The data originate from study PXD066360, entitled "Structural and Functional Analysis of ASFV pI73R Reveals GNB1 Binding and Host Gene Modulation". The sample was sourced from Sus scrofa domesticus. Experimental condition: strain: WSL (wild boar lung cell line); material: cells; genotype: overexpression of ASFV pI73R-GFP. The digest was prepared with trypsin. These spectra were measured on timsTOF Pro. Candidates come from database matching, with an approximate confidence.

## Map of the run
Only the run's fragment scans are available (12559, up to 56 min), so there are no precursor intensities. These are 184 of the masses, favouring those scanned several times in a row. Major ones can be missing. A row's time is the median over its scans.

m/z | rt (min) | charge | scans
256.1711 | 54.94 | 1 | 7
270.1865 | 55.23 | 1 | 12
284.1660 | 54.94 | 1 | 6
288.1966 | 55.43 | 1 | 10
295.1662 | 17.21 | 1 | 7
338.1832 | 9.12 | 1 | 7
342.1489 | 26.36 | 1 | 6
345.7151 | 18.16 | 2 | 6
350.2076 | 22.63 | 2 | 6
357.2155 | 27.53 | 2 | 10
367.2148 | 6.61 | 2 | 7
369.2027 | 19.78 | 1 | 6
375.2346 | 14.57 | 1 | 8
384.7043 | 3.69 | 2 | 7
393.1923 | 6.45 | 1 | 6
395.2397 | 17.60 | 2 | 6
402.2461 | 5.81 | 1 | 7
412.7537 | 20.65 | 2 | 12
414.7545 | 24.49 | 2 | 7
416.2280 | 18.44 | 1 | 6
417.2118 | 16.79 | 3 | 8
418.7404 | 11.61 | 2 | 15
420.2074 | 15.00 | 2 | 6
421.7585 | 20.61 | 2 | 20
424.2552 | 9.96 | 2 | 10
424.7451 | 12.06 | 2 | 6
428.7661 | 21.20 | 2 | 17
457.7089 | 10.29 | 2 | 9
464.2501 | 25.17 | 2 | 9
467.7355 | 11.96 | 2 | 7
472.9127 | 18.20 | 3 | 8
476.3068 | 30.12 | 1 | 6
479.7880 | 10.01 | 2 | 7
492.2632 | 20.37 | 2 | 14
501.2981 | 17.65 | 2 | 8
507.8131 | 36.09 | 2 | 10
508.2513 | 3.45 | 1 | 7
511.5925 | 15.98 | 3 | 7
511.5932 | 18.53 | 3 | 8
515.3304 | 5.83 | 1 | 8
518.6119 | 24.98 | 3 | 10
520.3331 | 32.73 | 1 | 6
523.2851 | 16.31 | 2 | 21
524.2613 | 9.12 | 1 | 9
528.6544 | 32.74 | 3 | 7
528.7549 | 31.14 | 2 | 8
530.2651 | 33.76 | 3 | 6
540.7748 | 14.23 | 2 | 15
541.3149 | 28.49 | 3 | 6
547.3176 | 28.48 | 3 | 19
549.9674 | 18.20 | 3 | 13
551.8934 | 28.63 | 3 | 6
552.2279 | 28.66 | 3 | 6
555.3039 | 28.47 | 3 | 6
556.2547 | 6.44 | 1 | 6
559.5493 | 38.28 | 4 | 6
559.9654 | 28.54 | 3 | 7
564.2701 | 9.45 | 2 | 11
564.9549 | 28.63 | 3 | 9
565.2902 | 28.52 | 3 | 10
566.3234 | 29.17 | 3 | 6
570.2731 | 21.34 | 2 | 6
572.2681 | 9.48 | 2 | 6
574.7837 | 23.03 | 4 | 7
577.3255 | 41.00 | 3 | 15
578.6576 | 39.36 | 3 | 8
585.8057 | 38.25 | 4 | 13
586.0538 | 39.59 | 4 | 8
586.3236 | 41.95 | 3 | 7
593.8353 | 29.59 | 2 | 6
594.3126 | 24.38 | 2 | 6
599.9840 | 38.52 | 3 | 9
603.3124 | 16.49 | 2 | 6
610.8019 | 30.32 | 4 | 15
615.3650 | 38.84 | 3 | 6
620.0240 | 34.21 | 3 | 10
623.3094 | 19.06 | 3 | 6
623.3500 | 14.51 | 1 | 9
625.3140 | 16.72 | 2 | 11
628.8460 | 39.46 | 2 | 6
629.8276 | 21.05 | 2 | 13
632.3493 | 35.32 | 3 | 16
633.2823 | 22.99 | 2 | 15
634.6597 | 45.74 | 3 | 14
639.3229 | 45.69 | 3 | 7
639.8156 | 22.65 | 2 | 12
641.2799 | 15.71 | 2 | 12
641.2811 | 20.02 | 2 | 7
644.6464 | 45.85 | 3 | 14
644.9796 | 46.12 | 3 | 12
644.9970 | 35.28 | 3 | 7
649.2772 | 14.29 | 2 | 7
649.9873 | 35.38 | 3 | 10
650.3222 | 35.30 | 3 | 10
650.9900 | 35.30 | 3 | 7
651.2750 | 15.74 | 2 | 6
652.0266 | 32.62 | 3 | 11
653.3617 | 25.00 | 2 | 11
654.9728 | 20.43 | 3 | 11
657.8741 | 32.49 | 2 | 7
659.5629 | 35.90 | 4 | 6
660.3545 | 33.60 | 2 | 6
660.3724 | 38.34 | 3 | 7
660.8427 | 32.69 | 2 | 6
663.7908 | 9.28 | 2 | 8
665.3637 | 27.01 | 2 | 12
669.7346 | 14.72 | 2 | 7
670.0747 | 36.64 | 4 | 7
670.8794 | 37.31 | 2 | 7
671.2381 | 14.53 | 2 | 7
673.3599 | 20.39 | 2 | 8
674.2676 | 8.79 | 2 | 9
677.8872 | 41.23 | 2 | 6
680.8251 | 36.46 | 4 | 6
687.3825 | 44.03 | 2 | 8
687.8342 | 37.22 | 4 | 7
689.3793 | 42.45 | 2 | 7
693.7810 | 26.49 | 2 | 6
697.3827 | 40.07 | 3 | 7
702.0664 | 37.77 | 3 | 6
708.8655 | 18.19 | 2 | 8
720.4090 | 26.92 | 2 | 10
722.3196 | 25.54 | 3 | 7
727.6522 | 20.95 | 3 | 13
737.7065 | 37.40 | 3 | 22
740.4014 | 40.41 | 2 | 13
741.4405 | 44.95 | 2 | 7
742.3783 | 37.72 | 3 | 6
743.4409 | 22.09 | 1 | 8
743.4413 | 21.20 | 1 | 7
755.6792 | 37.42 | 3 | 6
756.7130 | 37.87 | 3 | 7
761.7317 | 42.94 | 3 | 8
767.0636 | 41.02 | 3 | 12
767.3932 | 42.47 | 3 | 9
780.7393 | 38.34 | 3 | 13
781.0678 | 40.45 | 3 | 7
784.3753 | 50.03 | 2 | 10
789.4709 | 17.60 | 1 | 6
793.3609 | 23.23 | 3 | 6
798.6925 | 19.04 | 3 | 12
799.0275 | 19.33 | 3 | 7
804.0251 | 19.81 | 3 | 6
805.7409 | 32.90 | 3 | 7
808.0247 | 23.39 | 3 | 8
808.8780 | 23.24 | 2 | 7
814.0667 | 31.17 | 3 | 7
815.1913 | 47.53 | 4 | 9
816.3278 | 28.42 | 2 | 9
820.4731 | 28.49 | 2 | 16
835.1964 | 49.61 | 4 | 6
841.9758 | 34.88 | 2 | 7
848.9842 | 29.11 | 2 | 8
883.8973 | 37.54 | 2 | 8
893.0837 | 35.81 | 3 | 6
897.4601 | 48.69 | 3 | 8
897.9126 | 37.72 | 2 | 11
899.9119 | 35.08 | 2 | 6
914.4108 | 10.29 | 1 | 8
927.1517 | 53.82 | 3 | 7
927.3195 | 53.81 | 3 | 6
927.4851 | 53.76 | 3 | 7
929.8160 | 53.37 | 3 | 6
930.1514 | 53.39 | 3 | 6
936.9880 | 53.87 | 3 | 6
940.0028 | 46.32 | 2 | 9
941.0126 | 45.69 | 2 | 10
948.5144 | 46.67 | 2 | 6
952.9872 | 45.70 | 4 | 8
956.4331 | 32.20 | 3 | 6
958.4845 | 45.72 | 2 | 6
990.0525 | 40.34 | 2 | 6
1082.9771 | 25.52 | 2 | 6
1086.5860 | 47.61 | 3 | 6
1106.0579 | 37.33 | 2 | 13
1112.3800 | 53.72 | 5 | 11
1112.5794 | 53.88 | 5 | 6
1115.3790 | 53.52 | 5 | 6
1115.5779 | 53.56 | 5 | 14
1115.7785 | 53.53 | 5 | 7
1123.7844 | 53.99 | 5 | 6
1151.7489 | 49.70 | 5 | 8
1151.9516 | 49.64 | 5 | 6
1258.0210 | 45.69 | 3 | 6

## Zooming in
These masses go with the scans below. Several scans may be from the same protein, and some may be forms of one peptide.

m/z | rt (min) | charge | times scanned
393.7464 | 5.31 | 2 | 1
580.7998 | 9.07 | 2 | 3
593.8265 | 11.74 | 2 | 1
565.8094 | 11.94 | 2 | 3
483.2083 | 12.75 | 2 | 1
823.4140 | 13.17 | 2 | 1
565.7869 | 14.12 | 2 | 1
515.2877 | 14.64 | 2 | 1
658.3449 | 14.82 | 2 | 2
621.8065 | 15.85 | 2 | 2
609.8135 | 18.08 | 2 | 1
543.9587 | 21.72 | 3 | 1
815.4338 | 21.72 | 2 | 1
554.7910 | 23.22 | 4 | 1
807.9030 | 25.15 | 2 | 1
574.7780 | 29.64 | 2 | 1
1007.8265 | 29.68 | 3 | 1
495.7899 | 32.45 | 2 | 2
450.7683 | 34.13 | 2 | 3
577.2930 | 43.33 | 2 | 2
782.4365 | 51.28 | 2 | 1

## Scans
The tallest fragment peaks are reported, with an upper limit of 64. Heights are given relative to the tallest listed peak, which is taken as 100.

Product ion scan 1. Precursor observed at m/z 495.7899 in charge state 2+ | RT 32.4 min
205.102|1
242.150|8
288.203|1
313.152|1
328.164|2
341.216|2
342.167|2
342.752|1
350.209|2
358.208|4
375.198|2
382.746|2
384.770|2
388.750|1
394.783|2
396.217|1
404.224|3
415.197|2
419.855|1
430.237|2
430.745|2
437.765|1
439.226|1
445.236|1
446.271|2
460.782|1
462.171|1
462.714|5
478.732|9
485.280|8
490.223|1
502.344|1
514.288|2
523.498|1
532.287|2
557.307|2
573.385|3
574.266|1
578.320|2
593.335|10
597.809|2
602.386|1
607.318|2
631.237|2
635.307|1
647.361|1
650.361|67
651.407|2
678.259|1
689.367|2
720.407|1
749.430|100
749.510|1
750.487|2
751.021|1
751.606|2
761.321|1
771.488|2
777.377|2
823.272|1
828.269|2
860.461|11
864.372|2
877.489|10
Interpretation: LQVGFASIR (99%)
From: MICOS complex subunit (A0A8D0MIB2)
Marked peaks: 288.20 (y2), 446.27 (y4), 593.34 (y5), 650.36 (y6), 749.43 (y7), 877.49 (y8), 242.15 (b2), 341.22 (b3), 358.21 (y3-NH3), 860.46 (y8-NH3), 430.24 (y8-H2O^2)

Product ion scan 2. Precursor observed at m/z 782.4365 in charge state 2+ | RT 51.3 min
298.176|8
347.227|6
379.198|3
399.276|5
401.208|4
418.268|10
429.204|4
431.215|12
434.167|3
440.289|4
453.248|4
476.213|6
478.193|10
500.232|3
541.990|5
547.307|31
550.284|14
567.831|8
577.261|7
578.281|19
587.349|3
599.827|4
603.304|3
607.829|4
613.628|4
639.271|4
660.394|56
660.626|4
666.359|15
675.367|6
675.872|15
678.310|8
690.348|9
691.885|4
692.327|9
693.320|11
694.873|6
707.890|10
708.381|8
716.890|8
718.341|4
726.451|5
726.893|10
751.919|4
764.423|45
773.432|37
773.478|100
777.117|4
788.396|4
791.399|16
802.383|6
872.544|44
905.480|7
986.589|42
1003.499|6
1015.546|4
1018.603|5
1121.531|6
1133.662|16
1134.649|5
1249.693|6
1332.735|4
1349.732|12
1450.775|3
Interpretation: LTTDFNVIIEALSK (99%)
From: Kelch like family member 23 (SSB, A0A8D1RS28)
Marked peaks: 347.23 (y3), 418.27 (y4), 547.31 (y5), 660.39 (y6), 773.48 (y7), 872.54 (y8), 986.59 (y9), 1133.66 (y10), 1349.73 (y12), 675.37 (y12^2), 1450.78 (y13), 431.22 (b4), 578.28 (b5), 692.33 (b6), 791.40 (b7), 666.36 (y12-H2O^2), 716.89 (y13-H2O^2), 298.18 (b3-H2O), 550.28 (a5), 773.43 (parent-H2O^2), 440.29 (internal NVII), 476.21 (internal DFNV), 478.19 (internal TDFN)

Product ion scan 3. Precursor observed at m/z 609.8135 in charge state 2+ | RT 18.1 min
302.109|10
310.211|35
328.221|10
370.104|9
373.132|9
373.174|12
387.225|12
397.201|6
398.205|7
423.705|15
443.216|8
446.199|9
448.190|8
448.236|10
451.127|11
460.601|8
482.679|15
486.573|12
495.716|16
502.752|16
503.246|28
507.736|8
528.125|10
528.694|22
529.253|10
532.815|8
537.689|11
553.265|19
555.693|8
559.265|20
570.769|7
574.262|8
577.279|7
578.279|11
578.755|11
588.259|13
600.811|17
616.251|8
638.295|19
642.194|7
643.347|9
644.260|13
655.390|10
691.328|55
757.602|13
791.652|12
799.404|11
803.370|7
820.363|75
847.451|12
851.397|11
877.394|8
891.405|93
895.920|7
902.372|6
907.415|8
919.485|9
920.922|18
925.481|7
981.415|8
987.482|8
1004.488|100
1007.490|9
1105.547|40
Interpretation: LTLAENEAETK (99%)
From: Bifunctional glutamate/proline--tRNA ligase (A0A480I033)
Marked peaks: 448.24 (y4), 577.28 (y5), 691.33 (y6), 820.36 (y7), 891.41 (y8), 446.20 (y8^2), 1004.49 (y9), 502.75 (y9^2), 1105.55 (y10), 553.27 (y10^2), 328.22 (b3), 559.27 (y5-H2O), 987.48 (y9-NH3), 310.21 (b3-H2O), 600.81 (parent-H2O^2), 373.13 (internal ENE)

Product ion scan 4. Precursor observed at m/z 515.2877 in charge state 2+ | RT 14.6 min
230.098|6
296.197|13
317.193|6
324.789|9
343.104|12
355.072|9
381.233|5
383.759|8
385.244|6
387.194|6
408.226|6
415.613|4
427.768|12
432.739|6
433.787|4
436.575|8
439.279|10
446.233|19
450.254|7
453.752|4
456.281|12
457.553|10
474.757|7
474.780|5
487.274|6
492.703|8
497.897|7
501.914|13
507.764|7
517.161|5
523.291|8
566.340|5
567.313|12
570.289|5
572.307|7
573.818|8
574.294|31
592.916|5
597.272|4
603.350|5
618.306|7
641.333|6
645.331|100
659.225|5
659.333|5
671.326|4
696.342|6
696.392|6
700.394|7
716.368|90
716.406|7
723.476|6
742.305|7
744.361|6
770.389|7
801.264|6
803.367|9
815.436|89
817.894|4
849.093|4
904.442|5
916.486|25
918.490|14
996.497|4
Interpretation: LTVAAQEAAR (99%)
From: Plectin (A0A8D0NIC9)
Marked peaks: 317.19 (y3), 446.23 (y4), 574.29 (y5), 645.33 (y6), 716.37 (y7), 815.44 (y8), 408.23 (y8^2), 916.49 (y9), 385.24 (b4), 456.28 (b5), 296.20 (b3-H2O), 567.31 (b6-NH3)

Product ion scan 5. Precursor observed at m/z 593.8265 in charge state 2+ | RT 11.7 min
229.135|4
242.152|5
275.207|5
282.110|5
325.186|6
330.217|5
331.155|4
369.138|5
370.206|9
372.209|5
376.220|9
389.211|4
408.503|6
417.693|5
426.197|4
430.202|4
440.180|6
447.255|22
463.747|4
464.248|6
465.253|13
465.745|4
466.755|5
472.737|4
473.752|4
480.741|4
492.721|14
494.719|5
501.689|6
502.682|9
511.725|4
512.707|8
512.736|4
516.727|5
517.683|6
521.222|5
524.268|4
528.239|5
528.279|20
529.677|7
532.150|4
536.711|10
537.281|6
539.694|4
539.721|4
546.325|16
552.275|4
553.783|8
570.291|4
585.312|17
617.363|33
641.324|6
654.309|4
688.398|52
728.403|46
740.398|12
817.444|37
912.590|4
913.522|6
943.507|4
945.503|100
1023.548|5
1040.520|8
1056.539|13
Interpretation: LQQEAAVATQK (99%)
From: Plectin (A0A8D0NIC9)
Marked peaks: 376.22 (y3), 447.26 (y4), 546.33 (y5), 617.36 (y6), 688.40 (y7), 817.44 (y8), 945.50 (y9), 537.28 (y10^2), 242.15 (b2), 370.21 (b3), 570.29 (b5), 641.32 (b6), 740.40 (b7), 1040.52 (b10), 464.25 (y9-H2O^2), 1056.54 (y10-NH3), 528.28 (y10-H2O^2), 552.28 (b5-H2O), 585.31 (parent-NH3^2)

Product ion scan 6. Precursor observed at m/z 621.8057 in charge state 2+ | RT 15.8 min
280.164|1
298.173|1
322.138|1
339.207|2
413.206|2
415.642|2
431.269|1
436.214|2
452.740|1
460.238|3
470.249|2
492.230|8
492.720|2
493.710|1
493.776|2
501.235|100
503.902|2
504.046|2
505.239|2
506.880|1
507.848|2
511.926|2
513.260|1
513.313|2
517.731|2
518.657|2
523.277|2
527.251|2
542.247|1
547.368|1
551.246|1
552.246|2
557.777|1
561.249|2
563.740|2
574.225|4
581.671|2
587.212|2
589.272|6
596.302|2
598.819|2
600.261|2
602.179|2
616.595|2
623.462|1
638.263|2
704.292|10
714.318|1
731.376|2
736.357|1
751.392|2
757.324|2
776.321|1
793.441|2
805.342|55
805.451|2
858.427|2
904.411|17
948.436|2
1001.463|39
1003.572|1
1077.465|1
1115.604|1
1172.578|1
Interpretation: AGIPVTDENGNR (99%)
From: Sideroflexin-1 (SFXN1, A5A761)
Marked peaks: 589.27 (y5), 704.29 (y6), 805.34 (y7), 904.41 (y8), 1001.46 (y9), 501.24 (y9^2), 557.78 (y10^2), 492.23 (y9-H2O^2), 492.72 (y9-NH3^2), 280.16 (internal PVT-H2O), 298.17 (internal PVT), 413.21 (internal PVTD), 542.25 (internal PVTDE)

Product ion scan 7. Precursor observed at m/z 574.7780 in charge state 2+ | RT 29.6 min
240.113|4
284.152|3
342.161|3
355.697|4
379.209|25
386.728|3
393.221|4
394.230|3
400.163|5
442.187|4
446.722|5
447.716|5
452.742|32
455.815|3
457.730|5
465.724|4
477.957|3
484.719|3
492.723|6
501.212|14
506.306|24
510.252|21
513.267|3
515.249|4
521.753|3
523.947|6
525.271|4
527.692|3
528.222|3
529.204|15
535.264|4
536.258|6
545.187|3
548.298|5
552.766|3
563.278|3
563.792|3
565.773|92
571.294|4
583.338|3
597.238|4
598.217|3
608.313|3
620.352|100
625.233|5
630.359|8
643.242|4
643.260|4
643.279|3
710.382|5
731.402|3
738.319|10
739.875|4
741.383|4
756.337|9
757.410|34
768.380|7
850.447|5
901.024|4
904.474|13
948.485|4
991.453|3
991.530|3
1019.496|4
Interpretation: EDFHNLFAR (99%)
From: Kelch like family member 23 (SSB, A0A8D1RS28)
Marked peaks: 393.22 (y3), 506.31 (y4), 620.35 (y5), 757.41 (y6), 379.21 (y6^2), 904.47 (y7), 452.74 (y7^2), 1019.50 (y8), 510.25 (y8^2), 529.20 (b4), 643.24 (b5), 756.34 (b6), 625.23 (b5-H2O), 738.32 (b6-H2O), 565.77 (parent-H2O^2), 400.16 (internal DFH)

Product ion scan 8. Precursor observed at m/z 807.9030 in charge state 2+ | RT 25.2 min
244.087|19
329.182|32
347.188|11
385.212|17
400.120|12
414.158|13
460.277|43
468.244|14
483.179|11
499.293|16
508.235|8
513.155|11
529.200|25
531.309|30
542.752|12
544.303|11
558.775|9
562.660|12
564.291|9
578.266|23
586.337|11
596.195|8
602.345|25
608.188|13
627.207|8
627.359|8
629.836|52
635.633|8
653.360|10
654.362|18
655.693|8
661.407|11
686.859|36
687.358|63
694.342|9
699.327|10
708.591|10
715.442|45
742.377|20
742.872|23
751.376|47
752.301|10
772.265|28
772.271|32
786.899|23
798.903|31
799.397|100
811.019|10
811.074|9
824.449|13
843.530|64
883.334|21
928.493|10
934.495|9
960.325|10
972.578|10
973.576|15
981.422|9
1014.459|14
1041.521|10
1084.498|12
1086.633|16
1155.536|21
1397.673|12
Interpretation: [Acetyl]-AENGDNEKLAALEAK (99%)
From: Kelch like family member 23 (SSB, A0A8D1RS28)
Marked peaks: 347.19 (y3), 460.28 (y4), 531.31 (y5), 602.35 (y6), 715.44 (y7), 843.53 (y8), 972.58 (y9), 1086.63 (y10), 629.84 (y12^2), 686.86 (y13^2), 751.38 (y14^2), 414.16 (b4), 772.27 (b7), 1084.50 (b10), 542.75 (b10^2), 1155.54 (b11), 578.27 (b11^2), 1397.67 (b13), 699.33 (b13^2), 329.18 (y3-H2O), 742.38 (y14-H2O^2), 742.87 (y14-NH3^2), 883.33 (b8-NH3), 798.90 (parent-H2O^2), 799.40 (parent-NH3^2)

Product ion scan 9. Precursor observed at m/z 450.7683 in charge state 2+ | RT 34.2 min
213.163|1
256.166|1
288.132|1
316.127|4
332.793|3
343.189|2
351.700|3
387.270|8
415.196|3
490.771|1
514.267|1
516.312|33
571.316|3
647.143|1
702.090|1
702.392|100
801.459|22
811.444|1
Interpretation: VVWEVLR (99%)
From: Kelch like family member 23 (SSB, A0A8D1RS28)
Marked peaks: 387.27 (y3), 516.31 (y4), 702.39 (y5), 351.70 (y5^2), 801.46 (y6), 514.27 (b4), 343.19 (y5-NH3^2), 288.13 (internal WE-CO), 316.13 (internal WE), 415.20 (internal VWE)

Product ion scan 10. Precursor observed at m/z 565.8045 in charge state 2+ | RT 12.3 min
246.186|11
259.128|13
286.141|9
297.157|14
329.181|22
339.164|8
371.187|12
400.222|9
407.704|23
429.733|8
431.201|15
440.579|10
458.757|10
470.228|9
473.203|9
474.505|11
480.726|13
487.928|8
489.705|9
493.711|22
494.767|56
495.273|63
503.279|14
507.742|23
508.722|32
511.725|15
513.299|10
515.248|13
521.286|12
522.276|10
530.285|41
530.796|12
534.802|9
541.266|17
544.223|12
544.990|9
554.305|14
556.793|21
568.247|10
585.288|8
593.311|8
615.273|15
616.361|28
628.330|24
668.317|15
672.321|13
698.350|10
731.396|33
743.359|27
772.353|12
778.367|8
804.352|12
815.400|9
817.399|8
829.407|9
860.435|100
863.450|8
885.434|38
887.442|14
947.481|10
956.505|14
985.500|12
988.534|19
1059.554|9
Interpretation: AAKEDIDAAVK (99%)
From: Bifunctional glutamate/proline--tRNA ligase (A0A480I033)
Marked peaks: 246.19 (y2), 503.28 (y5), 616.36 (y6), 731.40 (y7), 860.44 (y8), 988.53 (y9), 494.77 (y9^2), 1059.55 (y10), 530.29 (y10^2), 400.22 (b4), 515.25 (b5), 628.33 (b6), 743.36 (b7), 407.70 (b8^2), 885.43 (b9), 521.29 (y10-H2O^2), 556.79 (parent-H2O^2), 329.18 (internal AKE), 495.27 (y9^2 M+1)

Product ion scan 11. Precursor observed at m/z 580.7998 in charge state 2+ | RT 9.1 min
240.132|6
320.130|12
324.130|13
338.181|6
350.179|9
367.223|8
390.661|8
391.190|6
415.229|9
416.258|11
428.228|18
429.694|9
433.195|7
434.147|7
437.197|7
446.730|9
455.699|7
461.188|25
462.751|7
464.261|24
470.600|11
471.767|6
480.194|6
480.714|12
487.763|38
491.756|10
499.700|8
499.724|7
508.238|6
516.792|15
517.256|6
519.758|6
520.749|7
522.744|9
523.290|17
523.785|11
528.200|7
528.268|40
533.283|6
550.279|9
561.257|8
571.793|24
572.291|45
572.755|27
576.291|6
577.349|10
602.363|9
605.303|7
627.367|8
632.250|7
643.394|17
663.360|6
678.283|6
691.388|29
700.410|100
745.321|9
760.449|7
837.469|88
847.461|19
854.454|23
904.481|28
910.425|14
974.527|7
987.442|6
Interpretation: DAHHGNLQIR (99%)
From: Kelch like family member 23 (SSB, A0A8D1RS28)
Marked peaks: 416.26 (y3), 643.39 (y5), 700.41 (y6), 837.47 (y7), 974.53 (y8), 487.76 (y8^2), 523.29 (y9^2), 324.13 (b3), 461.19 (b4), 632.25 (b6), 437.20 (b8^2), 433.20 (a4), 571.79 (parent-H2O^2), 572.29 (parent-NH3^2)

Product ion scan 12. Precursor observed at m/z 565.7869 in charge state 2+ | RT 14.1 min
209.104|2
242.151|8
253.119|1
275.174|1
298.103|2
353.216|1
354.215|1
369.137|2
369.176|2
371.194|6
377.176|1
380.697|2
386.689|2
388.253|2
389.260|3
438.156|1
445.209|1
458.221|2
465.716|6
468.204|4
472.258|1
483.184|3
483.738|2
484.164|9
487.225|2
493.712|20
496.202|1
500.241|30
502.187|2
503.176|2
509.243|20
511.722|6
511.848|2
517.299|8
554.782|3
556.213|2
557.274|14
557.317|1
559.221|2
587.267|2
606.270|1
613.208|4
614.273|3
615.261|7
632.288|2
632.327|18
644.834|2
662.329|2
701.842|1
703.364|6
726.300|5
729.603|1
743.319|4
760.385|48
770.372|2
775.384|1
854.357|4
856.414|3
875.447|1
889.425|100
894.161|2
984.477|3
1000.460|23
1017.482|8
Interpretation: IQEGADELQK (99%)
From: ADP-ribosylation factor (ARF4, A0A287A1M9)
Marked peaks: 275.17 (y2), 388.25 (y3), 517.30 (y4), 632.33 (y5), 703.36 (y6), 760.39 (y7), 380.70 (y7^2), 889.43 (y8), 445.21 (y8^2), 1017.48 (y9), 509.24 (y9^2), 242.15 (b2), 371.19 (b3), 614.27 (b6), 743.32 (b7), 856.41 (b8), 984.48 (b9), 1000.46 (y9-NH3), 500.24 (y9-H2O^2), 726.30 (b7-NH3), 557.27 (parent-NH3^2)

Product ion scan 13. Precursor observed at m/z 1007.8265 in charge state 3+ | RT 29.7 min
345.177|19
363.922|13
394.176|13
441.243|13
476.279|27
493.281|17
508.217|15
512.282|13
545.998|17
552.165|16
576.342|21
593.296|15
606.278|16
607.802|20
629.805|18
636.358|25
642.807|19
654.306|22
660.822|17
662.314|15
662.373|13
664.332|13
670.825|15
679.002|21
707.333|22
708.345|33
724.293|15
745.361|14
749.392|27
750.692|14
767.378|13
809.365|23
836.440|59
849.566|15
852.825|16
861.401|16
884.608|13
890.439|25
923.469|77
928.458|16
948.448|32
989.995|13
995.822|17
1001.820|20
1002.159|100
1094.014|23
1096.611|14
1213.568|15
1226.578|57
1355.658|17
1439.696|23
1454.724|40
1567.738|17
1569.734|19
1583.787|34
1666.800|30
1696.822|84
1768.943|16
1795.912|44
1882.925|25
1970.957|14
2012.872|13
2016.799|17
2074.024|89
Interpretation: TGQEYKPGSPPAAAVQNVSSESSSSVLESK (99%)
From: Bifunctional glutamate/proline--tRNA ligase (A0A480I033)
Marked peaks: 476.28 (y4), 662.37 (y6), 749.39 (y7), 836.44 (y8), 923.47 (y9), 1226.58 (y12), 1439.70 (y14), 1567.74 (y15), 1666.80 (y16), 2074.02 (y21), 707.33 (b6), 861.40 (b8), 948.45 (b9), 1213.57 (b12), 642.81 (b13^2), 1355.66 (b14), 1454.72 (b15), 1696.82 (b17), 1795.91 (b18), 1882.93 (b19), 345.18 (y3-H2O), 1001.82 (parent-H2O^3), 1002.16 (parent-NH3^3), 441.24 (internal VQNV)

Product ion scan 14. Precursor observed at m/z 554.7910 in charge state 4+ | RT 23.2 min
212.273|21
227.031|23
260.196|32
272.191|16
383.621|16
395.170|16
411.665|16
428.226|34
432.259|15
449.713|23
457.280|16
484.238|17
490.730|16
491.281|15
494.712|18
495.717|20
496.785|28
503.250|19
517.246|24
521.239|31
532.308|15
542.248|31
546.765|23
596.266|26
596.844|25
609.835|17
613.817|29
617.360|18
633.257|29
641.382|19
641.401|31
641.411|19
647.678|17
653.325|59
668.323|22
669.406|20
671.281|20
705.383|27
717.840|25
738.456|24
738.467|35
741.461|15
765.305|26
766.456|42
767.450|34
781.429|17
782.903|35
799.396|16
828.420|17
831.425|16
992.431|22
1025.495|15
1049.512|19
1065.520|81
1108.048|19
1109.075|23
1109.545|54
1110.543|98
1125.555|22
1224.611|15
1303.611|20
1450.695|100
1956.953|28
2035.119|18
Interpretation: RSPSKPLPEVTDEYKNDLK (90%)
From: Kelch like family member 23 (SSB, A0A8D1RS28)
Marked peaks: 260.20 (y2), 617.36 (y5), 1125.56 (y9), 1224.61 (y10), 1450.70 (y12), 484.24 (y12^3), 428.23 (b4), 766.46 (b7), 432.26 (b8^2), 496.79 (b9^2), 596.84 (b11^2), 1956.95 (b17), 668.32 (y11-H2O^2), 738.47 (a7), 521.24 (internal YKND), 542.25 (internal PEVTD)

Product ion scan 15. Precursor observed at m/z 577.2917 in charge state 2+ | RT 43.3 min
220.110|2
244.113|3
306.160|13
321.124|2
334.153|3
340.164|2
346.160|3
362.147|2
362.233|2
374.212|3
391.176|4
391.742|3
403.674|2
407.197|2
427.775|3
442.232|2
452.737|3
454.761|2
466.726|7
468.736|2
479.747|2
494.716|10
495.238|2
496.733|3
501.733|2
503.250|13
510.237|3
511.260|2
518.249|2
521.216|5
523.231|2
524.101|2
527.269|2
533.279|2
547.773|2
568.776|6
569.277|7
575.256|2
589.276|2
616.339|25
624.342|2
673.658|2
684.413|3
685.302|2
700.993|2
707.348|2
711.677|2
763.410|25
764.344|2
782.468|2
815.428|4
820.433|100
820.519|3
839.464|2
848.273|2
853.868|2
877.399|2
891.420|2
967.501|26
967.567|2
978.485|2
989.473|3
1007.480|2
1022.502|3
Interpretation: WFGFLEAQR (99%)
From: Bifunctional glutamate/proline--tRNA ligase (A0A480I033)
Marked peaks: 374.21 (y3), 503.25 (y4), 616.34 (y5), 763.41 (y6), 820.43 (y7), 967.50 (y8), 334.15 (b2), 391.18 (b3), 306.16 (a2), 568.78 (parent-NH3^2), 442.23 (internal LEAQ), 569.28 (parent-NH3^2 M+1)

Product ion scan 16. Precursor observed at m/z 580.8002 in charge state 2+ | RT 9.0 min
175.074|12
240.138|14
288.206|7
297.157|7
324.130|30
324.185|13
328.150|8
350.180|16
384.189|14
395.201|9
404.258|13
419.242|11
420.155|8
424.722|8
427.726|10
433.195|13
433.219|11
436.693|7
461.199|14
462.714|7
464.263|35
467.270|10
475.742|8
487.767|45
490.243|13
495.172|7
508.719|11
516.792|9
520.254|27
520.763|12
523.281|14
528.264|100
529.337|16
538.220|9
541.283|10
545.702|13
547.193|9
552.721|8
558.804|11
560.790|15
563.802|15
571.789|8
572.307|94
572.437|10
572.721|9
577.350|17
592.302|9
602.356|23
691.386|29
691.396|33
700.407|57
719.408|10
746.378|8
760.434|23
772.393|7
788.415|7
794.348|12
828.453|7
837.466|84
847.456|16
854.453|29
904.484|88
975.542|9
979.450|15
The same precursor as scan 11 and at about the same time. The peaks in common include scan 11's b3, y6, y7, y8^2 and y9^2.
Interpretation: DAHHGNLQIR (99%)
From: Kelch like family member 23 (SSB, A0A8D1RS28)
Marked peaks: 288.21 (y2), 529.34 (y4), 700.41 (y6), 837.47 (y7), 419.24 (y7^2), 487.77 (y8^2), 523.28 (y9^2), 324.13 (b3), 571.79 (parent-H2O^2)

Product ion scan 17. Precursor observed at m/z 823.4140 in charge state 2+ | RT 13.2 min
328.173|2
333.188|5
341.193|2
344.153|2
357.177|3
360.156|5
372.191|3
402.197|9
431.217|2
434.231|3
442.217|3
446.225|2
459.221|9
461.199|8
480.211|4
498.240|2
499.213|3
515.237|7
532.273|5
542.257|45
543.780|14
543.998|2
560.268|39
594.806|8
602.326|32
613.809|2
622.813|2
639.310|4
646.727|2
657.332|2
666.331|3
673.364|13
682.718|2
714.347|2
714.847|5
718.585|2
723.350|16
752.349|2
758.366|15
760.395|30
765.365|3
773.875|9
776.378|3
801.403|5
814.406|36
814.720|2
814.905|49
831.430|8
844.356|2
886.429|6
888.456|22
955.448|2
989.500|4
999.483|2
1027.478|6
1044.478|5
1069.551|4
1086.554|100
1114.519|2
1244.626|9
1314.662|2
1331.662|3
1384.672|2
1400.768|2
Interpretation: VTNSGTPTGASAPATSAR (99%)
From: PDZ and LIM domain 5 (PDLIM5, A0A8D1KNL1)
Marked peaks: 333.19 (y3), 434.23 (y4), 602.33 (y6), 673.36 (y7), 760.40 (y8), 831.43 (y9), 888.46 (y10), 989.50 (y11), 1086.55 (y12), 543.78 (y12^2), 1244.63 (y14), 622.81 (y14^2), 1331.66 (y15), 666.33 (y15^2), 723.35 (y16^2), 773.88 (y17^2), 402.20 (b4), 459.22 (b5), 560.27 (b6), 758.37 (b8), 886.43 (b10), 613.81 (y14-H2O^2), 714.35 (y16-H2O^2), 714.85 (y16-NH3^2), 765.37 (y17-NH3^2), 542.26 (b6-H2O), 639.31 (b7-H2O), 955.45 (b11-H2O), 1027.48 (b12-NH3), 532.27 (a6), 814.41 (parent-H2O^2), 814.91 (parent-NH3^2), 357.18 (internal GTPT)

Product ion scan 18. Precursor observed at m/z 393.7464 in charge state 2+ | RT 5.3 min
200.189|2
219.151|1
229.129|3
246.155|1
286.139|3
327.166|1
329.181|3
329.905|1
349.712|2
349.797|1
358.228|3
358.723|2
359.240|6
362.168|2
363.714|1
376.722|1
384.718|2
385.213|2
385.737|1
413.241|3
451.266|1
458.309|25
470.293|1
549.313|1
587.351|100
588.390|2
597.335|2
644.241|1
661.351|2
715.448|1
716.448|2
Interpretation: AKEVLAR (99%)
From: Kelch like family member 23 (SSB, A0A8D1RS28)
Marked peaks: 246.16 (y2), 359.24 (y3), 458.31 (y4), 587.35 (y5), 715.45 (y6), 358.23 (y6^2), 329.18 (b3), 229.13 (y2-NH3), 349.71 (y6-NH3^2), 413.24 (internal EVLA)

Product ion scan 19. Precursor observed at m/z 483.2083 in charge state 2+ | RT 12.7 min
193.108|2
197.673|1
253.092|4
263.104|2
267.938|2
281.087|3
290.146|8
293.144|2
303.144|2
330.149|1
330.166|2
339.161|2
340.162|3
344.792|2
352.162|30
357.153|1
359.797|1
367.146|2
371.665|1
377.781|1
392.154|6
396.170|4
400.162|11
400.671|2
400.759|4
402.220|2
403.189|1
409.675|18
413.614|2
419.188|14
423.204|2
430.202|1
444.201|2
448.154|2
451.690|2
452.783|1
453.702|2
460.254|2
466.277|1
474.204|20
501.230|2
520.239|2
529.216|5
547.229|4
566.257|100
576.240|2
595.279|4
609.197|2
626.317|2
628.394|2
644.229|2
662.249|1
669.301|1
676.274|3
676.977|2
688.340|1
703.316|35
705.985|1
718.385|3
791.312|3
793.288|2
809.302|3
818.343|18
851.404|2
Interpretation: FDHFEDR (99%)
From: Kelch like family member 23 (SSB, A0A8D1RS28)
Marked peaks: 290.15 (y2), 419.19 (y3), 566.26 (y4), 703.32 (y5), 352.16 (y5^2), 818.34 (y6), 409.68 (y6^2), 263.10 (b2), 400.16 (b3), 547.23 (b4), 676.27 (b5), 400.67 (y6-H2O^2), 529.22 (b4-H2O), 474.20 (parent-H2O^2), 253.09 (internal DH)

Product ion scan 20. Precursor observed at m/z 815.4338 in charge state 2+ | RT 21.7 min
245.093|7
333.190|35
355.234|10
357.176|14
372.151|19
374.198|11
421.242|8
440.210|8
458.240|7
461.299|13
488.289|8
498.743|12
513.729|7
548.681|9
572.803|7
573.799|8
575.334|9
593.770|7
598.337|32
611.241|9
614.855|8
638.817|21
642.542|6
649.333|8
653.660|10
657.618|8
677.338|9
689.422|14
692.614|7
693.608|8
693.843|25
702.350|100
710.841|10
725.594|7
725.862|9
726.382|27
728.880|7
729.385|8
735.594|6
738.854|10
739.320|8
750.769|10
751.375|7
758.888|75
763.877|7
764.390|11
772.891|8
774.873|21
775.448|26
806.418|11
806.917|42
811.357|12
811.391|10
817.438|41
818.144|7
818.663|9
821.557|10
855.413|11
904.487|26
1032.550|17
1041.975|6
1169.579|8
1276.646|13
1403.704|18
Interpretation: IIQDQQESLNKWK (99%)
From: Kelch like family member 23 (SSB, A0A8D1RS28)
Marked peaks: 333.19 (y2), 575.33 (y4), 775.45 (y6), 904.49 (y7), 1032.55 (y8), 1403.70 (y11), 702.35 (y11^2), 758.89 (y12^2), 355.23 (b3), 726.38 (b6), 855.41 (b7), 1169.58 (b10), 649.33 (b11^2), 693.84 (y11-NH3^2), 806.42 (parent-H2O^2), 806.92 (parent-NH3^2), 357.18 (internal IQD), 372.15 (internal QDQ)

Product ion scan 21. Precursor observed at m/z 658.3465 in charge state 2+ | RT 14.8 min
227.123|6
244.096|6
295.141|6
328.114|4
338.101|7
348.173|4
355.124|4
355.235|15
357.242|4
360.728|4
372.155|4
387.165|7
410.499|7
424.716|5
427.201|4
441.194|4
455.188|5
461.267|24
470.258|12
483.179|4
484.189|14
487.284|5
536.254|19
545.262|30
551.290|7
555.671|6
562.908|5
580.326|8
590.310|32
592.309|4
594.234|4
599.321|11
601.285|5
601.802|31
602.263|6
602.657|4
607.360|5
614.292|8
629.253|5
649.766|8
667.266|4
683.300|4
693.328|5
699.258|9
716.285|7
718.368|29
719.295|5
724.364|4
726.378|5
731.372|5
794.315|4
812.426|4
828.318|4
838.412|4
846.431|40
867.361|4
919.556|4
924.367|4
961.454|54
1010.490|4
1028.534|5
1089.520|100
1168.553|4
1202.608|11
Against scan 20, this peptide measures about 314.17 Da lighter. Shared peaks include that scan's b3 and b6. Moved by the same mass, divided by the ion's charge: that scan's y6 to 461.27 (y4 here), y7 to 590.31 (y5 here), y8 to 718.37 (y6 here), y11 to 1089.52 (y9 here), y11^2 to 545.26 (y9^2 here).
Interpretation: IIQDQQESLNK (99%)
From: Kelch like family member 23 (SSB, A0A8D1RS28)
Marked peaks: 461.27 (y4), 590.31 (y5), 718.37 (y6), 846.43 (y7), 961.45 (y8), 1089.52 (y9), 545.26 (y9^2), 1202.61 (y10), 601.80 (y10^2), 355.24 (b3), 470.26 (b4), 726.38 (b6), 536.25 (y9-H2O^2)

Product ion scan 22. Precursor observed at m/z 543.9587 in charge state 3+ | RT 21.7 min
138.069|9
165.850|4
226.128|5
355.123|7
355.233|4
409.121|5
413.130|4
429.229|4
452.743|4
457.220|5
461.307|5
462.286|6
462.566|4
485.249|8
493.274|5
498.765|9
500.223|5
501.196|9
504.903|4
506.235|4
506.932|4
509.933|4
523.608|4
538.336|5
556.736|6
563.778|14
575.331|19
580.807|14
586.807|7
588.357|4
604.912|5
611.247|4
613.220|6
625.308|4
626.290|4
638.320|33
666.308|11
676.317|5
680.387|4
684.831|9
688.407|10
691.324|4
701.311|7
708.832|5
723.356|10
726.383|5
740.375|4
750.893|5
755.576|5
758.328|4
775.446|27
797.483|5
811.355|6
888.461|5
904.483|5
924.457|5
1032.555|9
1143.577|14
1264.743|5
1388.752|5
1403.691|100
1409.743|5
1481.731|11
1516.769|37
The same neutral mass as scan 20, at another charge and at about the same time. Recurring here: that scan's b3, b6, y4, y6, y7, y8 and y11.
Interpretation: IIQDQQESLNKWK (99%)
From: Kelch like family member 23 (SSB, A0A8D1RS28)
Marked peaks: 575.33 (y4), 688.41 (y5), 775.45 (y6), 904.48 (y7), 452.74 (y7^2), 1032.56 (y8), 580.81 (y9^2), 638.32 (y10^2), 1403.69 (y11), 1516.77 (y12), 355.23 (b3), 726.38 (b6), 1143.58 (y9-NH3), 924.46 (b8-H2O), 501.20 (internal DQQE)

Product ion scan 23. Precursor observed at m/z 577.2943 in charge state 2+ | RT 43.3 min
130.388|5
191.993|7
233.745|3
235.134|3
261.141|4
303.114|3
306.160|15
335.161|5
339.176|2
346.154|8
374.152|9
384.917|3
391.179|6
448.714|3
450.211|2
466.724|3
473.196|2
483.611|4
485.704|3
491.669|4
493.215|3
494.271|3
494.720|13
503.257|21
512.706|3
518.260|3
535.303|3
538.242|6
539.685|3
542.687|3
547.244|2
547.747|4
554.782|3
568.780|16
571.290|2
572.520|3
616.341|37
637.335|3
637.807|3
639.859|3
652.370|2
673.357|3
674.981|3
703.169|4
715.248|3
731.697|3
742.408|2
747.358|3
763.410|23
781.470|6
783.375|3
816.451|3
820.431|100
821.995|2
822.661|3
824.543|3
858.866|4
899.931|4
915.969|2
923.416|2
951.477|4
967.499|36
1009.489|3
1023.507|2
The same precursor as scan 15 and at about the same time. The peaks in common include that scan's b3, y4, y5, y6, y7 and y8.
Interpretation: WFGFLEAQR (99%)
From: Bifunctional glutamate/proline--tRNA ligase (A0A480I033)
Marked peaks: 503.26 (y4), 616.34 (y5), 763.41 (y6), 820.43 (y7), 967.50 (y8), 391.18 (b3), 538.24 (b4), 306.16 (a2), 568.78 (parent-NH3^2)

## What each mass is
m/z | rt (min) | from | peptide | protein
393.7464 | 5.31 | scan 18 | AKEVLAR | SSB
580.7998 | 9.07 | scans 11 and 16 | DAHHGNLQIR | SSB
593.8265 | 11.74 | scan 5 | LQQEAAVATQK | Plectin (A0A8D0NIC9)
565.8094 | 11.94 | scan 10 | AAKEDIDAAVK | Bifunctional glutamate/proline--tRNA ligase (A0A480I033)
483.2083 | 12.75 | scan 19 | FDHFEDR | SSB
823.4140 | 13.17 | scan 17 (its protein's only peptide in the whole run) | VTNSGTPTGASAPATSAR | PDLIM5 (rests on one peptide)
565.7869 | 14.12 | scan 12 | IQEGADELQK | ARF4
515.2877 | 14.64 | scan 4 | LTVAAQEAAR | Plectin (A0A8D0NIC9)
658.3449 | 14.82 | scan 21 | IIQDQQESLNK | SSB
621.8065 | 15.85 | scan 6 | AGIPVTDENGNR | SFXN1
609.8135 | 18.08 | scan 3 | LTLAENEAETK | Bifunctional glutamate/proline--tRNA ligase (A0A480I033)
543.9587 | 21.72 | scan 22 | IIQDQQESLNKWK | SSB
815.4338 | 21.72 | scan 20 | IIQDQQESLNKWK | SSB
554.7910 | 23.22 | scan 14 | RSPSKPLPEVTDEYKNDLK | SSB
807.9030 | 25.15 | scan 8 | [Acetyl]-AENGDNEKLAALEAK | SSB
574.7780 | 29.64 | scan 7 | EDFHNLFAR | SSB
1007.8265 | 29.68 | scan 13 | TGQEYKPGSPPAAAVQNVSSESSSSVLESK | Bifunctional glutamate/proline--tRNA ligase (A0A480I033)
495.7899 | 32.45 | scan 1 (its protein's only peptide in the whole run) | LQVGFASIR | MICOS complex subunit (A0A8D0MIB2) (rests on one peptide)
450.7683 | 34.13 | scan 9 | VVWEVLR | SSB
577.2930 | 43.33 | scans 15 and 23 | WFGFLEAQR | Bifunctional glutamate/proline--tRNA ligase (A0A480I033)
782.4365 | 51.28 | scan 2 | LTTDFNVIIEALSK | SSB

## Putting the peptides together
- Scans 2, 7, 8, 9, 11, 14, 16, 18, 19, 20, 21 and 22: 10 peptides of Kelch like family member 23 (SSB, A0A8D1RS28). These scans cover residues 49-63, 108-121, 138-156, 293-301, 325-331, 334-343, 347-353, 364-376 and 410-416 of its 448 residues.
- Scans 3, 10, 13, 15 and 23: 4 peptides of Bifunctional glutamate/proline--tRNA ligase (A0A480I033). These scans cover residues 150-158, 772-782, 795-824 and 1390-1400 of its 1512 residues.
- Scans 4 and 5: 2 peptides of Plectin (A0A8D0NIC9). These scans cover residues 1830-1840 and 2374-2383 of its 4639 residues.